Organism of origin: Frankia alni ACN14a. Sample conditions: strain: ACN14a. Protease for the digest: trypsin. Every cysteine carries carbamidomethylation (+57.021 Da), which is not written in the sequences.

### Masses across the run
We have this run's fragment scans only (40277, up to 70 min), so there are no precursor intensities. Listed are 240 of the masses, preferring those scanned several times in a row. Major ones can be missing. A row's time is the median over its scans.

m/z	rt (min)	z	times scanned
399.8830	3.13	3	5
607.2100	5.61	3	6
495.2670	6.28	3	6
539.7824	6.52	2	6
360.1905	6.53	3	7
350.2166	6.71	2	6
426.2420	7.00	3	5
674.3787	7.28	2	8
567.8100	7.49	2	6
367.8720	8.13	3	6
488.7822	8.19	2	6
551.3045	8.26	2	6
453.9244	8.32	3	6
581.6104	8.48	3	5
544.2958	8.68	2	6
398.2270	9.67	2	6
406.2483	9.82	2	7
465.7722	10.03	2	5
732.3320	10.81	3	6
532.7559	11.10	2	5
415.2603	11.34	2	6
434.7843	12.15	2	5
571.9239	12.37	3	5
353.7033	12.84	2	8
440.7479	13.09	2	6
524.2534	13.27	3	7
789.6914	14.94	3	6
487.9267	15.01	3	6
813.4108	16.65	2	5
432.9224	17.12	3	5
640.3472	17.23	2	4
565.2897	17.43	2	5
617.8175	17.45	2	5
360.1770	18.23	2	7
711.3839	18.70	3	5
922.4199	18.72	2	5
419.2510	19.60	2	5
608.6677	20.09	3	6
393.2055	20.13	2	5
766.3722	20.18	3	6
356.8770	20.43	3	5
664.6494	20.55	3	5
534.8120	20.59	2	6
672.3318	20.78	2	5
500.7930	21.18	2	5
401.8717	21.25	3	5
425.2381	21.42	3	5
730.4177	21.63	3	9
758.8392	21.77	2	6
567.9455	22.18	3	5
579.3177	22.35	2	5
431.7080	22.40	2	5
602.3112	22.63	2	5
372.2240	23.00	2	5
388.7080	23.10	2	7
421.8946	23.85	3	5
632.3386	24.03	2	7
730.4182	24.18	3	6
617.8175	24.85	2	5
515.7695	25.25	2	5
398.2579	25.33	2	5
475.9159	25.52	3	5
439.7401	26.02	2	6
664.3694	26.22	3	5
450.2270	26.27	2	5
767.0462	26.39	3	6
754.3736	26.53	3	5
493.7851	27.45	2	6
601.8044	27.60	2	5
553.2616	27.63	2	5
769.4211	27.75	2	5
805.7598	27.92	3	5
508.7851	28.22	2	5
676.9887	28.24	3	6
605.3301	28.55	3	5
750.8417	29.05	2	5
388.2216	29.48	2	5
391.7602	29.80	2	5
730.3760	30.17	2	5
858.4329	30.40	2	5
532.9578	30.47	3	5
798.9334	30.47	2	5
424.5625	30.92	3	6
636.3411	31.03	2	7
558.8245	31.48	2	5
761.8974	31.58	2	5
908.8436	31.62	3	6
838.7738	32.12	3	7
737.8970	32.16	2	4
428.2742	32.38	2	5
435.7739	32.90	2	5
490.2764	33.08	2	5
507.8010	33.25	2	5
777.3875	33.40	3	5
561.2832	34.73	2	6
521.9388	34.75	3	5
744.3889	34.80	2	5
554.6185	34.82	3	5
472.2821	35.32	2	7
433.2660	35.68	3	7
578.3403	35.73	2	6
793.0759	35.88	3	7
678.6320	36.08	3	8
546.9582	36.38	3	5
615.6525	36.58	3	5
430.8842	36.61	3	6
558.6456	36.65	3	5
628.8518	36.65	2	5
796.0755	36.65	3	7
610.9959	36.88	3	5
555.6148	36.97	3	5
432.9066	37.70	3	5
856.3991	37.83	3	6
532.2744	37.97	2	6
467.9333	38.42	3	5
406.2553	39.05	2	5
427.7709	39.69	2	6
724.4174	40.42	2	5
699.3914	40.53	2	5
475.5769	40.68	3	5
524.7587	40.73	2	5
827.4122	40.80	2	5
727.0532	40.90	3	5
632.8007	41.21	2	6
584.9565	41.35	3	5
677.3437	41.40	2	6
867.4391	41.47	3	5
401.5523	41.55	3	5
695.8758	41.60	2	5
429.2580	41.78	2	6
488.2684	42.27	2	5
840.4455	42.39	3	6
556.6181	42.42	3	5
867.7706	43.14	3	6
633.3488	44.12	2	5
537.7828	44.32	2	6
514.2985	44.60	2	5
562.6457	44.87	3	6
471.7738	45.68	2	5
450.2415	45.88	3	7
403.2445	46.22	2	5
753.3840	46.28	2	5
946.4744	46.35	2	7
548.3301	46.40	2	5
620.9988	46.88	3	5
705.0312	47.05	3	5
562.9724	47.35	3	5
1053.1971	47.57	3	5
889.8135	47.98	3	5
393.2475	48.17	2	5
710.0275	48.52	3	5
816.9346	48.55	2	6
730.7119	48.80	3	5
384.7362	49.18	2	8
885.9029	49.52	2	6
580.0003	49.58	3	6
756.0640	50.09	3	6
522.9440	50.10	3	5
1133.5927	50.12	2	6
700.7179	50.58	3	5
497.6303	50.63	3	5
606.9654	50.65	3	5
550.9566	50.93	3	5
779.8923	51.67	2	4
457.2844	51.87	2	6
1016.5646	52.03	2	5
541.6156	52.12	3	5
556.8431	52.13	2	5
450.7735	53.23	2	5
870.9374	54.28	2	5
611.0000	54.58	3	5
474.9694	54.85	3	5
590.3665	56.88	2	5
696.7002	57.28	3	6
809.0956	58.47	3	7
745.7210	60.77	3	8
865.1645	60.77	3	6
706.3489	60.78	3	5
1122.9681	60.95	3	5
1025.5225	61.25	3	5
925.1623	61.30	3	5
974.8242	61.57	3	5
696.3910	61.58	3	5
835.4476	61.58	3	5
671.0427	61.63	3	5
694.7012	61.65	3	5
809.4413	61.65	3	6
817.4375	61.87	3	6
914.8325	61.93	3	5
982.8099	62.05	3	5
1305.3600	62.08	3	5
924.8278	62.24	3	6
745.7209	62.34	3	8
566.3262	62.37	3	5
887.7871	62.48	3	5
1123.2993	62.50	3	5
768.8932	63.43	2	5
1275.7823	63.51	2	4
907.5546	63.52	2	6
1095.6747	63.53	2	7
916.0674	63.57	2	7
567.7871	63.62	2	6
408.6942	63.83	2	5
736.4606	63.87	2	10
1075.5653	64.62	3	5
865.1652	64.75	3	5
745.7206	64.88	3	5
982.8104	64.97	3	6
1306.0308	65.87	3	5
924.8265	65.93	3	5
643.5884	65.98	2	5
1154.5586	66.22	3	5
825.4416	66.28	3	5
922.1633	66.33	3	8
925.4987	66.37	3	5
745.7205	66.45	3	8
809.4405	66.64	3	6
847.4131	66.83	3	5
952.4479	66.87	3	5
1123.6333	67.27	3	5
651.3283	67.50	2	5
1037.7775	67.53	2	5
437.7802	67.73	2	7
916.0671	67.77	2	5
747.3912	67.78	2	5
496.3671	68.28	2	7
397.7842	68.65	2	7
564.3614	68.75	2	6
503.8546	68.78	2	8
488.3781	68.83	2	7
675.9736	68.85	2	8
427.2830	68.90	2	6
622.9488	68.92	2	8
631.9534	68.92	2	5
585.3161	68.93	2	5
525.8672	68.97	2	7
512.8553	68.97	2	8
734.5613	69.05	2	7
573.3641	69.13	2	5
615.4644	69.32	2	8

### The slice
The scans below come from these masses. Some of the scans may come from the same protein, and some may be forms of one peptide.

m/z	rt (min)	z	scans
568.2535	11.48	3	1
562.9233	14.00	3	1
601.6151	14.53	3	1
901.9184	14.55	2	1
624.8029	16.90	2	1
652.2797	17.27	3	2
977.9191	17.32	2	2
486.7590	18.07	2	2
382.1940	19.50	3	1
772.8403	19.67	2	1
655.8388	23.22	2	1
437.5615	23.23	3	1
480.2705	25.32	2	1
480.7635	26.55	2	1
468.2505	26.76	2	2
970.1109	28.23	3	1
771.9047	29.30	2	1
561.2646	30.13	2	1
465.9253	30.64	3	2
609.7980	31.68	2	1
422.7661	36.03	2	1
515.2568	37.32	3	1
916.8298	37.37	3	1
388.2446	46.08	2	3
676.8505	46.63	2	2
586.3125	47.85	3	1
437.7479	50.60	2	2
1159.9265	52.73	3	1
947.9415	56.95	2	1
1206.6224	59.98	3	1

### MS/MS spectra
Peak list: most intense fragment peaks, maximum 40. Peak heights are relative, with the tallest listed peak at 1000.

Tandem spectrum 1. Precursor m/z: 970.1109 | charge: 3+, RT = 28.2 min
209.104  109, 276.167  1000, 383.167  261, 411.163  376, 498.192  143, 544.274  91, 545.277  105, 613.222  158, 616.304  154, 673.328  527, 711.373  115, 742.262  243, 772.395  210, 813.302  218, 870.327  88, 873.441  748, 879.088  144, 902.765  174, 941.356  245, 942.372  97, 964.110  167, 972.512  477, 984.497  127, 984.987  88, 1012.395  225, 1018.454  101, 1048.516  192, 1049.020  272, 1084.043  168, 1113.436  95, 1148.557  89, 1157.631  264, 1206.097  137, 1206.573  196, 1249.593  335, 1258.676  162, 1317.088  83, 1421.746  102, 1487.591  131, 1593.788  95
Interpretation: SDAHSDEAGAATTTGDYTGKVTVGGPADTR
Estimated confidence: confident, 99%
Explained peaks: 209.104 is int. AH; 276.167 is y2; 383.167 is a4; 411.163 is b4; 498.192 is b5; 613.222 is b6; 616.304 is y6; 673.328 is y7; 711.373 is y14 2+; 742.262 is b7; 772.395 is y8; 813.302 is b8; 870.327 is b9; 873.441 is y9; 902.765 is y28 3+; 941.356 is b10; 964.110 is prec-H2O 3+; 972.512 is y10; 984.497 is y20 2+; 1012.395 is b11; 1018.454 is b21 2+; 1048.516 is y22 2+; 1049.020 is y22 2+ M+1; 1084.043 is y23 2+; 1113.436 is b12; 1148.557 is y24 2+; 1157.631 is y12; 1249.593 is y26 2+; 1258.676 is y13; 1317.088 is b28 2+; 1421.746 is y14; 1487.591 is b16; 1593.788 is y16

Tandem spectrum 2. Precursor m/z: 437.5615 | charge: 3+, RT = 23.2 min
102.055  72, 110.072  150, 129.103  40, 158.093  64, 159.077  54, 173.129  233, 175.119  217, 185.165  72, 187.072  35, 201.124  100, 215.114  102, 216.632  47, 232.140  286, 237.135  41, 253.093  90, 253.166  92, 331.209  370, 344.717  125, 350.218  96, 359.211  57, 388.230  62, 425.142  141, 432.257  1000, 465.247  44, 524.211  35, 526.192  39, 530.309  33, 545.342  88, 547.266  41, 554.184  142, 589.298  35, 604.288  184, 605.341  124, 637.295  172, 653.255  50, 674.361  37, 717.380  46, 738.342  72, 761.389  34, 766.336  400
Interpretation: IVHDGDEITVGR
Estimated confidence: confident, 99%
Explained peaks: 102.055 is imm(E); 110.072 is imm(H); 158.093 is y1-NH3; 173.129 is int. TV-CO; 175.119 is y1; 185.165 is a2; 201.124 is int. TV; 215.114 is y2-NH3; 216.632 is y4 2+; 232.140 is y2; 237.135 is int. VH; 253.093 is int. HD; 331.209 is y3; 350.218 is b3; 425.142 is int. HDGD; 432.257 is y4; 465.247 is b4; 545.342 is y5; 637.295 is b6; 738.342 is a7; 766.336 is b7

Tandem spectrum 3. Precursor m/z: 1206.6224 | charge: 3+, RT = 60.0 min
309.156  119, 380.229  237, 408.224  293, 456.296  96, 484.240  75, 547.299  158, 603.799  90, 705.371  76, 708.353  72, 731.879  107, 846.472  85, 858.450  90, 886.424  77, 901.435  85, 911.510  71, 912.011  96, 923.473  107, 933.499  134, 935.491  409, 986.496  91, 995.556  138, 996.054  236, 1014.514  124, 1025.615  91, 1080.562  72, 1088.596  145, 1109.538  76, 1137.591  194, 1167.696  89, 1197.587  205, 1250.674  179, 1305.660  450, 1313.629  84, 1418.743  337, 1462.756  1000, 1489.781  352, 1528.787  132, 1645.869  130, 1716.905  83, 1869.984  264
Interpretation: GRTPTTSAELCQLILEEAGVAIVPGEAFGTPGFAR selected as M+2
Estimated confidence: probable, 90%
Explained peaks: 547.299 is y5; 603.799 is y12 2+; 705.371 is y7; 708.353 is b13 2+; 901.435 is b9; 923.473 is y9; 1014.514 is b10; 1109.538 is y11; 1305.660 is y13; 1418.743 is y14; 1489.781 is y15; 1528.787 is b14; 1645.869 is y17; 1716.905 is y18

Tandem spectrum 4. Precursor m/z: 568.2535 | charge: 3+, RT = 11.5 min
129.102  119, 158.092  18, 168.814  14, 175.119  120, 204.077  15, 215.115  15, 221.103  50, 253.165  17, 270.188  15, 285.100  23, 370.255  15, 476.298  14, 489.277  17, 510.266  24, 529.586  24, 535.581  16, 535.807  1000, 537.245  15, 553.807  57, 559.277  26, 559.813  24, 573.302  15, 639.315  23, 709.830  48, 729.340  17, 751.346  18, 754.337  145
Interpretation: M(+15.99)HGYTNTKDEYTAR
Estimated confidence: probable, 90%
Explained peaks: 158.092 is y1-NH3; 175.119 is y1; 221.103 is b2-CH4SO; 285.100 is b2; 510.266 is y4; 639.315 is y5; 709.830 is y12 2+; 754.337 is y6

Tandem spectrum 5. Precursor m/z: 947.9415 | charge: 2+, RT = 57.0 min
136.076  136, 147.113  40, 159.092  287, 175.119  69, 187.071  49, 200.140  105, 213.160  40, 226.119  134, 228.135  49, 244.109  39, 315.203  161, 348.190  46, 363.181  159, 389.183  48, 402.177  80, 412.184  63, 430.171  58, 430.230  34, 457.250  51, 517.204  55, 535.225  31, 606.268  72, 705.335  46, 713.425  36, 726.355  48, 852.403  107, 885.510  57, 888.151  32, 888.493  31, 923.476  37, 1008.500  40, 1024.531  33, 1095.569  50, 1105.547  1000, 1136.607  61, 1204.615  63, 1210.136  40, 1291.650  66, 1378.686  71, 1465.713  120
Interpretation: DAGWSSSVPGVFVAGDMGR
Estimated confidence: confident, 99%
Explained peaks: 159.092 is imm(W); 175.119 is y1; 187.071 is b2; 228.135 is int. VAG; 244.109 is int. GW; 363.181 is y3; 402.177 is a4; 430.171 is b4; 517.204 is b5; 535.225 is y5; 606.268 is y6; 705.335 is y7; 852.403 is y8; 1008.500 is y10; 1105.547 is y11; 1204.615 is y12; 1291.650 is y13; 1378.686 is y14; 1465.713 is y15

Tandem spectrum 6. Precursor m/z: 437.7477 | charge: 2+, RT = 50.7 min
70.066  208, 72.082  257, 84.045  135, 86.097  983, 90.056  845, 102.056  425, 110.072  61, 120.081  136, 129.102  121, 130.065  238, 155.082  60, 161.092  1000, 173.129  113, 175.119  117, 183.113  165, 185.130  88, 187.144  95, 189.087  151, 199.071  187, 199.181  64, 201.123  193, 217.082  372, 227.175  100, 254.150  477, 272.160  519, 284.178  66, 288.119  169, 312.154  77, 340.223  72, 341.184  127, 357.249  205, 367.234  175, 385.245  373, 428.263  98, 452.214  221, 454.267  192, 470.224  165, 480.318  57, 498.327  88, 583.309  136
Interpretation: LSALLSEAA
Estimated confidence: confident, 99%
Explained peaks: 84.045 is imm(E-H2O); 86.097 is imm(L/I); 90.056 is y1; 102.056 is imm(E); 161.092 is y2; 173.129 is a2; 183.113 is b2-H2O; 185.130 is int. AL; 189.087 is int. SE-CO; 199.071 is int. SE-H2O; 199.181 is int. LL-CO; 201.123 is b2; 217.082 is int. SE; 227.175 is int. LL; 254.150 is b3-H2O; 272.160 is b3; 288.119 is int. SEA; 357.249 is a4; 367.234 is b4-H2O; 385.245 is b4; 480.318 is b5-H2O; 498.327 is b5

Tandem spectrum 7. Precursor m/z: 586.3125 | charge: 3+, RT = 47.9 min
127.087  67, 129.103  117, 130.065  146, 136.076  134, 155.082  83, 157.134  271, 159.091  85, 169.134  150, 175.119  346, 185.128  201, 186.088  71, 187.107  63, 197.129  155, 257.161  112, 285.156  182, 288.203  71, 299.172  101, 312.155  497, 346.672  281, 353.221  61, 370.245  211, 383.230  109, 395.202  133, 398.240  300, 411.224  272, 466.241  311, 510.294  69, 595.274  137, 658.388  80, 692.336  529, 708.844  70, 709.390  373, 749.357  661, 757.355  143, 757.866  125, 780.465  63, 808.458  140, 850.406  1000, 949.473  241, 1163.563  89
Interpretation: LAGGVPVDVVTGPEAGYR
Estimated confidence: confident, 99%
Explained peaks: 127.087 is int. GP-CO; 136.076 is imm(Y); 155.082 is int. GP; 157.134 is a2; 169.134 is int. VP-CO; 175.119 is y1; 185.128 is b2; 186.088 is int. AGG; 197.129 is int. VP; 285.156 is int. AGGV; 299.172 is b4; 312.155 is int. PVD; 346.672 is y6 2+; 353.221 is int. GVPV; 370.245 is a5; 395.202 is y3; 398.240 is b5; 411.224 is int. VPVD; 466.241 is y4; 510.294 is int. PVDVV; 692.336 is y6; 709.390 is b8; 749.357 is y7; 780.465 is a9; 808.458 is b9; 850.406 is y8; 949.473 is y9; 1163.563 is y11

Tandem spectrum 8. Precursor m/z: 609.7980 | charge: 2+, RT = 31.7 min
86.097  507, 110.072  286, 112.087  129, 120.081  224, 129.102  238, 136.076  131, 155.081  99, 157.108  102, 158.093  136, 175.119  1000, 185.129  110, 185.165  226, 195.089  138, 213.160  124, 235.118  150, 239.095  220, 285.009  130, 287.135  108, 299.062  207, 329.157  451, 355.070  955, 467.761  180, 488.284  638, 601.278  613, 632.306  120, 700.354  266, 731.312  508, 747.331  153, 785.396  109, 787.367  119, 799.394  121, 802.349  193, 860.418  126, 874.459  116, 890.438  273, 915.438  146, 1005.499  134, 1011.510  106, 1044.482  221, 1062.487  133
Interpretation: RGDWTDAIER
Estimated confidence: confident, 99%
Explained peaks: 86.097 is imm(L/I); 112.087 is imm(R-NH3); 157.108 is y1-H2O; 158.093 is y1-NH3; 175.119 is y1; 185.129 is int. AI; 287.135 is y2-NH3; 329.157 is b3; 488.284 is y4; 601.278 is prec-NH3 2+; 731.312 is b6; 802.349 is b7; 890.438 is y7; 915.438 is b8; 1044.482 is b9; 1062.487 is y9

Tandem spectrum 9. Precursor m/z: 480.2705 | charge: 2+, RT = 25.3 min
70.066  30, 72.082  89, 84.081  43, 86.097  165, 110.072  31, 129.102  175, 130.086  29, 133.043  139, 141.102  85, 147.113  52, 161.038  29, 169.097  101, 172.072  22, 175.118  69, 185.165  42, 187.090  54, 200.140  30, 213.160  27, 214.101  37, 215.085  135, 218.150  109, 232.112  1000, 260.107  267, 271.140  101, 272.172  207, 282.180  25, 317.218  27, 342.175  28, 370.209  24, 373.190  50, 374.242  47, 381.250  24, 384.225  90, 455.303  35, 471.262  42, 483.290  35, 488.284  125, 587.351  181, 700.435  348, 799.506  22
Interpretation: CVIVNGVAK
Estimated confidence: confident, 99%
Explained peaks: 72.082 is imm(V); 84.081 is imm(K-NH3); 86.097 is imm(L/I); 129.102 is y1-H2O; 130.086 is y1-NH3; 133.043 is a1; 147.113 is y1; 172.072 is int. NG; 185.165 is int. VI-CO; 200.140 is y2-H2O; 213.160 is int. VI; 218.150 is y2; 232.112 is a2; 260.107 is b2; 271.140 is int. VNG; 317.218 is y3; 342.175 is int. NGVA; 370.209 is int. VNGV; 373.190 is b3; 374.242 is y4; 384.225 is int. IVNG; 471.262 is prec-H2O 2+; 488.284 is y5; 587.351 is y6; 700.435 is y7; 799.506 is y8

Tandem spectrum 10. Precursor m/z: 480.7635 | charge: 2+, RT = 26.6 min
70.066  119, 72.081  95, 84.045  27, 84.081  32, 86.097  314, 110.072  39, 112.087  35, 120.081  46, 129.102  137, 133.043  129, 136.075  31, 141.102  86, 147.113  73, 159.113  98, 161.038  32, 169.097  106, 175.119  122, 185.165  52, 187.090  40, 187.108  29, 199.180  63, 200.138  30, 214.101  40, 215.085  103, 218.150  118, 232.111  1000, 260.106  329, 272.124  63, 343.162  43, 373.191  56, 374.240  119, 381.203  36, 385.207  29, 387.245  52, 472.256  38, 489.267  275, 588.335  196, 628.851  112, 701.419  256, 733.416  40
Against scan 9, this peptide measures about 0.99 Da heavier. The peaks in common include scan 9's b2, b3, y1, y2 and y4. Shifted by that mass: that scan's y5 to 489.267, y6 to 588.335, y7 to 701.419.
Interpretation: CVIVN(+0.98)GVAK
Estimated confidence: confident, 99%
Explained peaks: 72.081 is imm(V); 84.081 is imm(K-NH3); 86.097 is imm(L/I); 129.102 is y1-H2O; 133.043 is a1; 147.113 is y1; 200.138 is y2-H2O; 218.150 is y2; 232.111 is a2; 260.106 is b2; 272.124 is int. VN(+0.98)G; 343.162 is int. N(+0.98)GVA; 373.191 is b3; 374.240 is y4; 385.207 is int. IVN(+0.98)G; 472.256 is b4; 489.267 is y5; 588.335 is y6; 701.419 is y7

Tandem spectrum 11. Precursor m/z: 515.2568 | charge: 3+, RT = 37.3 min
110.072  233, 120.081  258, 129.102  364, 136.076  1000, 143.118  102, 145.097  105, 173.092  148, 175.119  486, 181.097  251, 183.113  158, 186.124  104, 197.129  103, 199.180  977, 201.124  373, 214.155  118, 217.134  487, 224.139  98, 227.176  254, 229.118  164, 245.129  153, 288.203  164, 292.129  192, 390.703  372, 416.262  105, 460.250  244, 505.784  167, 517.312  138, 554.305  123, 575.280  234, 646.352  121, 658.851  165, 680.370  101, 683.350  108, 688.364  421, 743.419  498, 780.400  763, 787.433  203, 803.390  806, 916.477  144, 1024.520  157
Interpretation: EVYQPFPEEHLR
Estimated confidence: confident, 99%
Explained peaks: 110.072 is imm(H); 120.081 is imm(F); 136.076 is imm(Y); 175.119 is y1; 201.124 is a2; 229.118 is b2; 288.203 is y2; 390.703 is y6 2+; 554.305 is y4; 683.350 is y5; 780.400 is y6; 1024.520 is y8

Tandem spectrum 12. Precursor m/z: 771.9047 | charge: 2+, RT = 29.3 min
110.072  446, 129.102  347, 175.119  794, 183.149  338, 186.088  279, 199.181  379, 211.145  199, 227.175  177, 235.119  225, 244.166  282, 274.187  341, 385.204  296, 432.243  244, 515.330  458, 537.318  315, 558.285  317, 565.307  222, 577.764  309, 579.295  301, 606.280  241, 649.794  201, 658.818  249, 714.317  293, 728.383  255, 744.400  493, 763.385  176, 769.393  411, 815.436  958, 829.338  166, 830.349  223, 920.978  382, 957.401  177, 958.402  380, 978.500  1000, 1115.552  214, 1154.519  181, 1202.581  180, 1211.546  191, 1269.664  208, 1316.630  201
Interpretation: LINSHYAGGDIQVR
Estimated confidence: confident, 99%
Explained peaks: 110.072 is imm(H); 175.119 is y1; 186.088 is int. AGG; 199.181 is a2; 227.175 is b2; 274.187 is y2; 515.330 is y4; 537.318 is a5; 558.285 is y10 2+; 565.307 is b5; 658.818 is y12 2+; 744.400 is y7; 763.385 is prec-NH3 2+; 815.436 is y8; 978.500 is y9; 1115.552 is y10; 1202.581 is y11; 1316.630 is y12

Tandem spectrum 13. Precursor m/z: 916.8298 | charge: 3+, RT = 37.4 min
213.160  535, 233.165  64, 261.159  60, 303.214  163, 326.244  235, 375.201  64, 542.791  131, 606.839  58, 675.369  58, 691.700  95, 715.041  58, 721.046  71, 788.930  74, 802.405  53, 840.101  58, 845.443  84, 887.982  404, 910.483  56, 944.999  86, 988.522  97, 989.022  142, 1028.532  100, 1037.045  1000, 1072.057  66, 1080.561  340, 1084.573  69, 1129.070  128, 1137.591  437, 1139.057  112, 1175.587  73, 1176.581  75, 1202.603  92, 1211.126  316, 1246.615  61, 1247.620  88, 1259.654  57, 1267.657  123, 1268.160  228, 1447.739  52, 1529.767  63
Interpretation: VLLFNSPSNPTGAVHKPEEVREIGR selected as M+2
Estimated confidence: confident, 99%
Explained peaks: 213.160 is b2; 233.165 is int. LF-CO; 261.159 is int. LF; 326.244 is b3; 375.201 is int. LFN; 542.791 is y9 2+; 606.839 is y10 2+; 675.369 is y11 2+; 788.930 is y14 2+; 845.443 is y23 3+; 887.982 is y16 2+; 910.483 is prec-NH3 3+; 944.999 is b18 2+; 988.522 is y18 2+; 989.022 is y18 2+ M+1; 1028.532 is y19-NH3 2+; 1037.045 is y19 2+; 1072.057 is y20-NH3 2+; 1080.561 is y20 2+; 1084.573 is y9; 1129.070 is y21-NH3 2+; 1137.591 is y21 2+; 1202.603 is y22-NH3 2+; 1211.126 is y22 2+; 1267.657 is y23 2+; 1268.160 is y23 2+ M+1

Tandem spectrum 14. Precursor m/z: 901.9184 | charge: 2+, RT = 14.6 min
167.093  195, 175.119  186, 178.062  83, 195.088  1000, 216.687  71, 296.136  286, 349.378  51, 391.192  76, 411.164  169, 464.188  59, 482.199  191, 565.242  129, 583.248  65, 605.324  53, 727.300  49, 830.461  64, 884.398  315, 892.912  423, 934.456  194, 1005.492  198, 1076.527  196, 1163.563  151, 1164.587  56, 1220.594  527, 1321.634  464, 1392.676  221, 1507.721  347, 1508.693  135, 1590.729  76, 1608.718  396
Interpretation: GHTDATGSAASNQTLSER
Estimated confidence: confident, 99%
Explained peaks: 167.093 is a2; 175.119 is y1; 195.088 is b2; 296.136 is b3; 391.192 is y3; 411.164 is b4; 464.188 is b5-H2O; 482.199 is b5; 565.242 is b6-H2O; 583.248 is b6; 605.324 is y5; 727.300 is b8; 892.912 is prec-H2O 2+; 934.456 is y8; 1005.492 is y9; 1076.527 is y10; 1163.563 is y11; 1220.594 is y12; 1321.634 is y13; 1392.676 is y14; 1507.721 is y15; 1590.729 is y16-H2O; 1608.718 is y16

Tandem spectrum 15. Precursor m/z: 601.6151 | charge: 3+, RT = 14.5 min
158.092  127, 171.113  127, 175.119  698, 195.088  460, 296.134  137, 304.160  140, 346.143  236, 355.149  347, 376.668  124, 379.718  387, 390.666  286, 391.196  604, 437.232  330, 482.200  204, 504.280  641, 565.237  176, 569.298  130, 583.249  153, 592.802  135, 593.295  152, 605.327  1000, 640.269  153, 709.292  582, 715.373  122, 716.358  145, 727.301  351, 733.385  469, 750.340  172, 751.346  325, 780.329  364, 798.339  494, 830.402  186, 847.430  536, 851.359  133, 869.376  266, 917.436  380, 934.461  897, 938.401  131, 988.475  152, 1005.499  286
The same neutral mass as scan 14, at another charge and at about the same time. Shared peaks include that scan's b5, b6, b8, y1, y3, y5, y8 and y9.
Interpretation: GHTDATGSAASNQTLSER
Estimated confidence: confident, 99%
Explained peaks: 158.092 is y1-NH3; 175.119 is y1; 195.088 is b2; 296.134 is b3; 304.160 is y2; 355.149 is b8-H2O 2+; 390.666 is b9-H2O 2+; 391.196 is y3; 482.200 is b5; 504.280 is y4; 565.237 is b6-H2O; 583.249 is b6; 605.327 is y5; 640.269 is b7; 709.292 is b8-H2O; 715.373 is y6-H2O; 716.358 is y6-NH3; 727.301 is b8; 733.385 is y6; 750.340 is b16 2+; 780.329 is b9-H2O; 798.339 is b9; 830.402 is y7-NH3; 847.430 is y7; 851.359 is b10-H2O; 869.376 is b10; 917.436 is y8-NH3; 934.461 is y8; 938.401 is b11-H2O; 988.475 is y9-NH3; 1005.499 is y9

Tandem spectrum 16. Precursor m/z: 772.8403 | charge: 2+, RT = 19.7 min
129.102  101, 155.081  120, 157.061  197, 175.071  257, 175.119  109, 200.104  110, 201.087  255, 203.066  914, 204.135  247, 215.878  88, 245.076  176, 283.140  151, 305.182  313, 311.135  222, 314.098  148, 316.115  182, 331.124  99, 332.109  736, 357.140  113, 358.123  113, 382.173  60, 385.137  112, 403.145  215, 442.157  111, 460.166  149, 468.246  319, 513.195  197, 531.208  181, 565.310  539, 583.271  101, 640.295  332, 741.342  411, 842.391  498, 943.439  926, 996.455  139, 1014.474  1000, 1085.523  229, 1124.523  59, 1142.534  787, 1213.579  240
Interpretation: SDEAGAATTTGDYTGK
Estimated confidence: confident, 99%
Explained peaks: 129.102 is y1-H2O; 175.071 is a2; 200.104 is int. AGA; 201.087 is int. EA; 203.066 is b2; 204.135 is y2; 245.076 is int. DE; 305.182 is y3; 314.098 is b3-H2O; 316.115 is int. DEA; 332.109 is b3; 385.137 is b4-H2O; 403.145 is b4; 442.157 is b5-H2O; 460.166 is b5; 468.246 is y4; 513.195 is b6-H2O; 531.208 is b6; 583.271 is y5; 640.295 is y6; 741.342 is y7; 842.391 is y8; 943.439 is y9; 1014.474 is y10; 1124.523 is y12-H2O; 1142.534 is y12; 1213.579 is y13

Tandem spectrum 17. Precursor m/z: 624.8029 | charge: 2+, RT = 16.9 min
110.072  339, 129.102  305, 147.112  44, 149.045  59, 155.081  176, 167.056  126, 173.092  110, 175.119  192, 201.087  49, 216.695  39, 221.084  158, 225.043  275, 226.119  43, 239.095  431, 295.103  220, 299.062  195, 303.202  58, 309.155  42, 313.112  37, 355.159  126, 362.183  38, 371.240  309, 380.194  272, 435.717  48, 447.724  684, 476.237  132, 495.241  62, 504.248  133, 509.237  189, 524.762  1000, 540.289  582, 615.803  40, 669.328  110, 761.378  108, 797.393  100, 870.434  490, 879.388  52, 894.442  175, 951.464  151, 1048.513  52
Interpretation: AEPGPGAEPGPGGR
Estimated confidence: confident, 99%
Explained peaks: 155.081 is int. PG; 173.092 is a2; 175.119 is y1; 201.087 is b2; 226.119 is int. PGA; 309.155 is int. PGPG; 355.159 is b4; 380.194 is int. PGPGA; 447.724 is y10 2+; 476.237 is y11 2+; 509.237 is b6; 524.762 is y12 2+; 540.289 is y6; 615.803 is prec-H2O 2+; 669.328 is y7; 797.393 is y9; 894.442 is y10; 951.464 is y11; 1048.513 is y12

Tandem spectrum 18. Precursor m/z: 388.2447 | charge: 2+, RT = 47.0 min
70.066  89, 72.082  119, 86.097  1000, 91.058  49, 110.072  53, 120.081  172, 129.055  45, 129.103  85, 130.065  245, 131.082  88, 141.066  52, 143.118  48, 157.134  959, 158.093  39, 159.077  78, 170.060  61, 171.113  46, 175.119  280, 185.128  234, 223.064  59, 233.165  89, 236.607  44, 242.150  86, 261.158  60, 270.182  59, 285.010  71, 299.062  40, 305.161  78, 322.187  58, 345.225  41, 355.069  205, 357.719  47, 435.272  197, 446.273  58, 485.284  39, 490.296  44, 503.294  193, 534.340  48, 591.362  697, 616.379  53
Interpretation: ALGVLFR
Estimated confidence: confident, 99%
Explained peaks: 72.082 is imm(V); 86.097 is imm(L/I); 120.081 is imm(F); 143.118 is int. LG-CO; 157.134 is a2; 158.093 is y1-NH3; 171.113 is int. LG; 175.119 is y1; 185.128 is b2; 233.165 is int. LF-CO; 242.150 is b3; 261.158 is int. LF; 270.182 is int. LGV; 305.161 is y2-NH3; 322.187 is y2; 435.272 is y3; 534.340 is y4; 591.362 is y5

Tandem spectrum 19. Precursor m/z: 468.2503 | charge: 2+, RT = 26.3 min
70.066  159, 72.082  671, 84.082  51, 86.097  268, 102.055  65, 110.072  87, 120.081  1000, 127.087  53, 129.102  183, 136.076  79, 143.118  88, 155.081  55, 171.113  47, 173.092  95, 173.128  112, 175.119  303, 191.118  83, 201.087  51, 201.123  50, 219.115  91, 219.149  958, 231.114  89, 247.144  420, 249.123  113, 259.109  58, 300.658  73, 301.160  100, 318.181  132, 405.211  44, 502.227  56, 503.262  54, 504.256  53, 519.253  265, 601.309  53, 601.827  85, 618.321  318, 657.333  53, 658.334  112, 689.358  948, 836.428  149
Interpretation: VFAVNTER
Estimated confidence: confident, 99%
Explained peaks: 72.082 is imm(V); 102.055 is imm(E); 120.081 is imm(F); 143.118 is int. AV-CO; 171.113 is int. AV; 175.119 is y1; 191.118 is int. FA-CO; 219.115 is int. FA; 219.149 is a2; 247.144 is b2; 300.658 is y5-H2O 2+; 318.181 is b3; 405.211 is y3; 502.227 is y4-NH3; 519.253 is y4; 618.321 is y5; 689.358 is y6; 836.428 is y7

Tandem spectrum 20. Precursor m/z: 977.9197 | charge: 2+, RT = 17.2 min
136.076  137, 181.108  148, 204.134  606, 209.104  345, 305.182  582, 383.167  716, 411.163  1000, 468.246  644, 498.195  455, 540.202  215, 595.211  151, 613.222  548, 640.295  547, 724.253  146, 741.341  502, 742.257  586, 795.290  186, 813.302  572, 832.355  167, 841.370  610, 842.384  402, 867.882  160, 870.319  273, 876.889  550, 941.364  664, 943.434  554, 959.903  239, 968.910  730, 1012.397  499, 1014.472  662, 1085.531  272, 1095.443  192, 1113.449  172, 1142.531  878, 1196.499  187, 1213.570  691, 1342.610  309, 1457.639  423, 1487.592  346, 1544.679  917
Compared with scan 16, this peptide measures about 410.16 Da heavier. Shared peaks include that scan's y4, y6, y7, y8, y9, y10, y12 and y13. Moved by the same mass: scan 16's b2 to 613.222 (b6 here), b3 to 742.257 (b7 here), b4 to 813.302 (b8 here), b5 to 870.319 (b9 here), b6 to 941.364 (b10 here).
Interpretation: SDAHSDEAGAATTTGDYTGK
Estimated confidence: confident, 99%
Explained peaks: 136.076 is imm(Y); 181.108 is int. AH-CO; 204.134 is y2; 209.104 is int. AH; 305.182 is y3; 383.167 is a4; 411.163 is b4; 468.246 is y4; 498.195 is b5; 595.211 is b6-H2O; 613.222 is b6; 640.295 is y6; 724.253 is b7-H2O; 741.341 is y7; 742.257 is b7; 795.290 is b8-H2O; 813.302 is b8; 841.370 is y17 2+; 842.384 is y8; 867.882 is y18-H2O 2+; 870.319 is b9; 876.889 is y18 2+; 941.364 is b10; 943.434 is y9; 968.910 is prec-H2O 2+; 1012.397 is b11; 1014.472 is y10; 1095.443 is b12-H2O; 1113.449 is b12; 1142.531 is y12; 1213.570 is y13; 1342.610 is y14; 1457.639 is y15; 1487.592 is b16; 1544.679 is y16

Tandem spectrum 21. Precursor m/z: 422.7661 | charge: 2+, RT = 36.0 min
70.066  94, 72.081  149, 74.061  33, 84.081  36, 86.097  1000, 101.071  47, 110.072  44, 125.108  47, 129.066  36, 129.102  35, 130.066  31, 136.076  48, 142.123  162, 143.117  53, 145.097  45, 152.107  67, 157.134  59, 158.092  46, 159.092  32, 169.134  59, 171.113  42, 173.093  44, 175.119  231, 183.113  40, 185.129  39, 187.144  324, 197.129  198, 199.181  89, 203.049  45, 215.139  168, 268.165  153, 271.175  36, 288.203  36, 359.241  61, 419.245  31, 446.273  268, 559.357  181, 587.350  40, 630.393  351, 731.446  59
Interpretation: LTALSAIR
Estimated confidence: confident, 99%
Explained peaks: 74.061 is imm(T); 86.097 is imm(L/I); 145.097 is int. TA-CO; 157.134 is int. AL-CO; 158.092 is y1-NH3; 173.093 is int. TA; 175.119 is y1; 185.129 is int. AL; 187.144 is a2; 197.129 is b2-H2O; 215.139 is b2; 268.165 is b3-H2O; 271.175 is y2-NH3; 288.203 is y2; 359.241 is y3; 446.273 is y4; 559.357 is y5; 630.393 is y6; 731.446 is y7

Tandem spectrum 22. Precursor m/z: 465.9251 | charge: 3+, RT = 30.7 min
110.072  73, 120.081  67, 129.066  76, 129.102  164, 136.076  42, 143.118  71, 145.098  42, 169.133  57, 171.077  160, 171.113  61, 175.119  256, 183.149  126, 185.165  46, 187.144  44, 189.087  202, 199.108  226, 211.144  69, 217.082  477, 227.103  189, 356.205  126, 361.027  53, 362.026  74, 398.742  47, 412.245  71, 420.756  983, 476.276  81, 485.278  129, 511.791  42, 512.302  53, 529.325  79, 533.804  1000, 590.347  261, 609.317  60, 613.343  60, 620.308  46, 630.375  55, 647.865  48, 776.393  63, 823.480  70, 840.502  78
Interpretation: TDLPEPITPTRR
Estimated confidence: confident, 99%
Explained peaks: 171.113 is int. TP-CO; 175.119 is y1; 183.149 is int. LP-CO; 189.087 is a2; 199.108 is int. TP; 211.144 is int. LP; 217.082 is b2; 227.103 is int. PE; 356.205 is y9 3+; 412.245 is y7-NH3 2+; 420.756 is y7 2+; 476.276 is y8-H2O 2+; 485.278 is y8 2+; 529.325 is y4; 533.804 is y9 2+; 590.347 is y10 2+; 613.343 is y5-NH3; 630.375 is y5; 647.865 is y11 2+; 823.480 is y7-NH3; 840.502 is y7

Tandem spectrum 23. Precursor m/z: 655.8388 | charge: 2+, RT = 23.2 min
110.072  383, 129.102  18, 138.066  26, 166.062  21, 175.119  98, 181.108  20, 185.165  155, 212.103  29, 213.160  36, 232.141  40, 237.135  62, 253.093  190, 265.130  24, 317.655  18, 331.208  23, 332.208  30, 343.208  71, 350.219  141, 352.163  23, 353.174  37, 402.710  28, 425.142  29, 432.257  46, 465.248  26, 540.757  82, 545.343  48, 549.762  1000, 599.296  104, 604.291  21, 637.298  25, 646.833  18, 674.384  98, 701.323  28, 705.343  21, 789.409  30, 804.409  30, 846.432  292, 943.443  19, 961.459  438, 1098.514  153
Same neutral mass as scan 2, in a different charge state and at about the same time. The peaks in common include that scan's b3, b4, b6, y1, y2, y3, y4 and y5.
Interpretation: IVHDGDEITVGR
Estimated confidence: confident, 99%
Explained peaks: 110.072 is imm(H); 175.119 is y1; 185.165 is a2; 213.160 is b2; 232.141 is y2; 237.135 is int. VH; 253.093 is int. HD; 331.208 is y3; 332.208 is b3-H2O; 350.219 is b3; 352.163 is int. VHD; 425.142 is int. HDGD; 432.257 is y4; 465.248 is b4; 540.757 is y10-H2O 2+; 545.343 is y5; 549.762 is y10 2+; 599.296 is y11 2+; 637.298 is b6; 646.833 is prec-H2O 2+; 674.384 is y6; 789.409 is y7; 846.432 is y8; 943.443 is y9-H2O; 961.459 is y9; 1098.514 is y10
Likely interfering peptide: HRPQDAVLSEEGADDPAR (3+, m/z 654.98): 343.208 is y3; 701.323 is y7; 705.343 is b6; 804.409 is b7

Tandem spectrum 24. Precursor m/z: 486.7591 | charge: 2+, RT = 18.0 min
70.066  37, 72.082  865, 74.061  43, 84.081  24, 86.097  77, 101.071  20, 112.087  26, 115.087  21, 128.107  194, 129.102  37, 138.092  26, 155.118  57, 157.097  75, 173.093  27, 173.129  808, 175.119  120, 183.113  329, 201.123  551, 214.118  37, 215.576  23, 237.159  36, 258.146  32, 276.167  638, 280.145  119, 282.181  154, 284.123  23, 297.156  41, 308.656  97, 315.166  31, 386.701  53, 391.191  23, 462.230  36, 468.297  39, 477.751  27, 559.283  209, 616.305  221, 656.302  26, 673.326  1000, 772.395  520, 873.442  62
Against scan 1, the neutral mass is about 1935.81 Da lighter. Shared peaks include that scan's y2, y6, y7, y8 and y9.
Interpretation: VTVGGPADTR
Estimated confidence: confident, 99%
Explained peaks: 70.066 is imm(P); 72.082 is imm(V); 74.061 is imm(T); 112.087 is imm(R-NH3); 129.102 is int. VG-CO; 157.097 is int. VG; 173.129 is a2; 175.119 is y1; 183.113 is b2-H2O; 201.123 is b2; 214.118 is int. VGG; 258.146 is int. TVG; 276.167 is y2; 280.145 is y5 2+; 282.181 is b3-H2O; 284.123 is int. PAD; 308.656 is y6 2+; 315.166 is int. TVGG; 386.701 is y8 2+; 391.191 is y3; 462.230 is y4; 477.751 is prec-H2O 2+; 559.283 is y5; 616.305 is y6; 656.302 is y7-NH3; 673.326 is y7; 772.395 is y8; 873.442 is y9

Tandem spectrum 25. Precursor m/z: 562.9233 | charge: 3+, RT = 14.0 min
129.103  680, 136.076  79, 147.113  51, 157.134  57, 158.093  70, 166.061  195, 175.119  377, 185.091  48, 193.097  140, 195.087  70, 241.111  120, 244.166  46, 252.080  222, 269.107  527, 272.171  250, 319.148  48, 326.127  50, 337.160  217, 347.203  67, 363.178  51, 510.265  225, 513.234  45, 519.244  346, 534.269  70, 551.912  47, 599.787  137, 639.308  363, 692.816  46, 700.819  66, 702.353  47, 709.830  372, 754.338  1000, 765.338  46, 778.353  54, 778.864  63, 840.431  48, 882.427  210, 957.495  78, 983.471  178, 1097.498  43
Compared with scan 4, the neutral mass is about 15.99 Da lighter. Recurring here: that scan's y1, y4, y5, y6 and y12 2+. Shifted by that mass: that scan's b2 to 269.107.
Interpretation: MHGYTNTKDEYTAR
Estimated confidence: confident, 99%
Explained peaks: 136.076 is imm(Y); 158.093 is y1-NH3; 175.119 is y1; 195.087 is int. HG; 241.111 is a2; 269.107 is b2; 326.127 is b3; 347.203 is y3; 510.265 is y4; 519.244 is y13 3+; 599.787 is y10 2+; 639.308 is y5; 700.819 is y12-H2O 2+; 709.830 is y12 2+; 754.338 is y6; 778.353 is y13 2+; 882.427 is y7; 983.471 is y8

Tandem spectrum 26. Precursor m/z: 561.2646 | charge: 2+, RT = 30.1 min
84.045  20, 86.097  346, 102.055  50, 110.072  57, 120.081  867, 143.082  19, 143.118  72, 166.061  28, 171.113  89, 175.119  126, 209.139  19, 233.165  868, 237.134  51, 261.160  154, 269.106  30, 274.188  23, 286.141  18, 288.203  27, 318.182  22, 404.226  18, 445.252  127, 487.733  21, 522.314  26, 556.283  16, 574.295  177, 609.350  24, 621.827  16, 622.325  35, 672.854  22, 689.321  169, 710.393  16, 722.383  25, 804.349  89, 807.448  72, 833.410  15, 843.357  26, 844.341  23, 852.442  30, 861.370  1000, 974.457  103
Interpretation: FLGDDEGNVR
Estimated confidence: confident, 99%
Explained peaks: 84.045 is imm(E-H2O); 86.097 is imm(L/I); 102.055 is imm(E); 120.081 is imm(F); 143.118 is int. LG-CO; 171.113 is int. LG; 175.119 is y1; 233.165 is a2; 261.160 is b2; 274.188 is y2; 286.141 is int. LGD; 318.182 is b3; 445.252 is y4; 487.733 is y9 2+; 556.283 is y5-H2O; 574.295 is y5; 689.321 is y6; 804.349 is y7; 843.357 is y8-H2O; 844.341 is y8-NH3; 861.370 is y8; 974.457 is y9

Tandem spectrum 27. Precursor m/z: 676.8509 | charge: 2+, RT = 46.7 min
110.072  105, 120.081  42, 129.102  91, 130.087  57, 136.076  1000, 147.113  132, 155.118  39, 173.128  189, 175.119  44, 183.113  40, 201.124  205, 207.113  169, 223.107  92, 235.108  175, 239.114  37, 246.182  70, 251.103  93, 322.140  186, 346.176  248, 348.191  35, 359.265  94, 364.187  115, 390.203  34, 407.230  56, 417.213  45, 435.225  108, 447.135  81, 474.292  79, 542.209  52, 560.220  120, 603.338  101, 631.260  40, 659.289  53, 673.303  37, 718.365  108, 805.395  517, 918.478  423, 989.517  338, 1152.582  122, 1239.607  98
Interpretation: LSYALSDEDLVK
Estimated confidence: confident, 99%
Explained peaks: 129.102 is y1-H2O; 130.087 is y1-NH3; 136.076 is imm(Y); 147.113 is y1; 173.128 is a2; 183.113 is b2-H2O; 201.124 is b2; 207.113 is int. YA-CO; 223.107 is int. SY-CO; 235.108 is int. YA; 246.182 is y2; 251.103 is int. SY; 322.140 is int. SYA; 346.176 is b3-H2O; 348.191 is int. YAL; 359.265 is y3; 364.187 is b3; 407.230 is a4; 417.213 is b4-H2O; 435.225 is b4; 447.135 is int. SDED; 474.292 is y4; 603.338 is y5; 718.365 is y6; 805.395 is y7; 918.478 is y8; 989.517 is y9; 1152.582 is y10; 1239.607 is y11

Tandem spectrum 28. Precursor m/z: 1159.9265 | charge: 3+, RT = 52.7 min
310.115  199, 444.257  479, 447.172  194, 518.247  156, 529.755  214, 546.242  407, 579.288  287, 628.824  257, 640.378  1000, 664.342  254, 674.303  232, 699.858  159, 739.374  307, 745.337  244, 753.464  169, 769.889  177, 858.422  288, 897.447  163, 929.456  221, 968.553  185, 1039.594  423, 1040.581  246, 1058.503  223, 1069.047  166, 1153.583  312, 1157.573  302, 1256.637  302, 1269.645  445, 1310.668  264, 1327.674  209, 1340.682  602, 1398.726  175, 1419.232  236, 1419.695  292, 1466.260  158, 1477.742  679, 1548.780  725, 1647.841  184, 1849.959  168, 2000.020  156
Interpretation: HGDHVQALAEVVAATGATTVAHADDASQIPVPTAR selected as M+1
Estimated confidence: confident, 99%
Explained peaks: 310.115 is b3; 444.257 is y4; 447.172 is b4; 518.247 is a5; 529.755 is b10 2+; 546.242 is b5; 579.288 is b11 2+; 628.824 is b12 2+; 640.378 is y6; 664.342 is b13 2+; 674.303 is b6; 699.858 is b14 2+; 739.374 is y14 2+; 745.337 is b7; 753.464 is y7; 769.889 is b16-H2O 2+; 858.422 is b8; 929.456 is b9; 968.553 is y9; 1039.594 is y10; 1058.503 is b10; 1069.047 is b22 2+; 1153.583 is prec-H2O 3+; 1157.573 is b11; 1256.637 is b12; 1269.645 is y12; 1327.674 is b13; 1340.682 is y13; 1398.726 is b14; 1466.260 is y30 2+; 1477.742 is y14; 1548.780 is y15; 1647.841 is y16; 2000.020 is b21

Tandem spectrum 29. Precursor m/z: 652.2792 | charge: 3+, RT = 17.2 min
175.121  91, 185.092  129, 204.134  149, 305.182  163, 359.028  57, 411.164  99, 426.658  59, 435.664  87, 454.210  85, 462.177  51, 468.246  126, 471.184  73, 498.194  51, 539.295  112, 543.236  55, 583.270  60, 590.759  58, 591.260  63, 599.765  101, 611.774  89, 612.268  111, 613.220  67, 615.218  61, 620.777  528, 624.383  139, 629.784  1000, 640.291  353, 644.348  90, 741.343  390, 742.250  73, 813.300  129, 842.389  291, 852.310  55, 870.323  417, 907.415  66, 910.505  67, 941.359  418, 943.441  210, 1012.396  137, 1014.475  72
The same neutral mass as scan 20, in a different charge state and at about the same time. The peaks in common include that scan's y2, y3, y4, y6, y7, y8, y9 and y10.
Interpretation: SDAHSDEAGAATTTGDYTGK
Estimated confidence: confident, 99%
Explained peaks: 204.134 is y2; 305.182 is y3; 411.164 is b4; 426.658 is b9-H2O 2+; 435.664 is b9 2+; 462.177 is b10-H2O 2+; 468.246 is y4; 471.184 is b10 2+; 498.194 is b5; 583.270 is y5; 613.220 is b6; 640.291 is y6; 741.343 is y7; 813.300 is b8; 842.389 is y8; 852.310 is b9-H2O; 870.323 is b9; 941.359 is b10; 943.441 is y9; 1012.396 is b11; 1014.475 is y10

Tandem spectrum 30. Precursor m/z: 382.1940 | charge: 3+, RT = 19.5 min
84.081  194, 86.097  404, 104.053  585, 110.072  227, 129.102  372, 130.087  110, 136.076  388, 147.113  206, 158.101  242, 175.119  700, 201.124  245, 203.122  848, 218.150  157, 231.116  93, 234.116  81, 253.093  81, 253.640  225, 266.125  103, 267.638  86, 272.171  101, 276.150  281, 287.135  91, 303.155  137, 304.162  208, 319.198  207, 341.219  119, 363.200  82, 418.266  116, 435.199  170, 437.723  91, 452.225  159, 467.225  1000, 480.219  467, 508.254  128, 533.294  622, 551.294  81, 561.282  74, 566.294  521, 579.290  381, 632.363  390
Interpretation: AGHDVVVYER
Estimated confidence: probable, 90%
Explained peaks: 110.072 is imm(H); 136.076 is imm(Y); 175.119 is y1; 234.116 is y3 2+; 266.125 is b3; 287.135 is y2-NH3; 304.162 is y2; 452.225 is a5; 467.225 is y3; 480.219 is b5; 551.294 is a6; 561.282 is b6-H2O; 566.294 is y4; 579.290 is b6

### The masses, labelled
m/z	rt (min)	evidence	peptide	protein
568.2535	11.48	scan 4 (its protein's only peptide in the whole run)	M(+15.99)HGYTNTKDEYTAR	Uncharacterized protein (Q0RBZ9) (rests on one peptide)
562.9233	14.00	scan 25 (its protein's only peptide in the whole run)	MHGYTNTKDEYTAR	Uncharacterized protein (Q0RBZ9) (rests on one peptide)
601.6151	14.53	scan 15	GHTDATGSAASNQTLSER	OmpA-like domain-containing protein (Q0RI95)
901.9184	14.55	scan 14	GHTDATGSAASNQTLSER	OmpA-like domain-containing protein (Q0RI95)
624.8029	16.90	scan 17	AEPGPGAEPGPGGR	DUF881 domain-containing protein (Q0RNH3)
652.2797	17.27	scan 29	SDAHSDEAGAATTTGDYTGK	Zn-dependent hydrolase (Q0RGZ7)
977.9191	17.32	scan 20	SDAHSDEAGAATTTGDYTGK	Zn-dependent hydrolase (Q0RGZ7)
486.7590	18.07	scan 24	VTVGGPADTR	Zn-dependent hydrolase (Q0RGZ7)
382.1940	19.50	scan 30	AGHDVVVYER	gltD
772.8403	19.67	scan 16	SDEAGAATTTGDYTGK	Zn-dependent hydrolase (Q0RGZ7)
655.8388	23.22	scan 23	IVHDGDEITVGR	Zn-dependent hydrolase (Q0RGZ7)
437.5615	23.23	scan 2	IVHDGDEITVGR	Zn-dependent hydrolase (Q0RGZ7)
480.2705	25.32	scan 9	CVIVNGVAK	aspC
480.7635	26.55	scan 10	CVIVN(+0.98)GVAK	aspC
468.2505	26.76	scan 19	VFAVNTER	gltD
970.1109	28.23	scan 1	SDAHSDEAGAATTTGDYTGKVTVGGPADTR	Zn-dependent hydrolase (Q0RGZ7)
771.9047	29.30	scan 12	LINSHYAGGDIQVR	OmpA-like domain-containing protein (Q0RI95)
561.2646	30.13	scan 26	FLGDDEGNVR	gltD
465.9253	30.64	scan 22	TDLPEPITPTRR	gltD
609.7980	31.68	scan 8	RGDWTDAIER	gltD
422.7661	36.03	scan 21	LTALSAIR	DUF881 domain-containing protein (Q0RNH3)
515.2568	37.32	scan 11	EVYQPFPEEHLR	gltD
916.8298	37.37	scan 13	VLLFNSPSNPTGAVHKPEEVREIGR selected as M+2	aspC
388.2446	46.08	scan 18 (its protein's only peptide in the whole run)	ALGVLFR	Amidinotransferase (Q0RHQ8) (rests on one peptide)
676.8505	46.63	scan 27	LSYALSDEDLVK	aspC
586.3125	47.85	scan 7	LAGGVPVDVVTGPEAGYR	aspC
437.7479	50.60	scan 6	LSALLSEAA	aspC
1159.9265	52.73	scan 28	HGDHVQALAEVVAATGATTVAHADDASQIPVPTAR selected as M+1	Zn-dependent hydrolase (Q0RGZ7)
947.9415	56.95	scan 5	DAGWSSSVPGVFVAGDMGR	gltD
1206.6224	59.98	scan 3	GRTPTTSAELCQLILEEAGVAIVPGEAFGTPGFAR selected as M+2	aspC

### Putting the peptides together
- Scans 1, 2, 16, 20, 23, 24, 28 and 29: 6 peptides of Zn-dependent hydrolase (FRAAL4596, Q0RGZ7). These scans cover residues 2-31 and 91-137 of its 233 residues.
- Scans 3, 6, 7, 9, 10, 13 and 27: 6 peptides of Aminotransferase (aspC, Q0RRT8). These scans cover residues 135-152, 168-192, 231-239, 340-386 and 391-399 of its 399 residues.
- Scans 5, 8, 11, 19, 22, 26 and 30: 7 peptides of Glutamate synthase, small subunit, nucleotide-binding, 4Fe-4S protein (gltD, Q0RFY4). These scans cover residues 42-53, 86-95, 178-187, 360-377, 437-455 and 482-493 of its 493 residues.
- Scans 12, 14 and 15: 2 peptides of OmpA-like domain-containing protein (FRAAL4134, Q0RI95). These scans cover residues 162-193 of its 252 residues.
- Scans 17 and 21: 2 peptides of DUF881 domain-containing protein (FRAAL2266, Q0RNH3). These scans cover residues 53-66 and 240-247 of its 325 residues.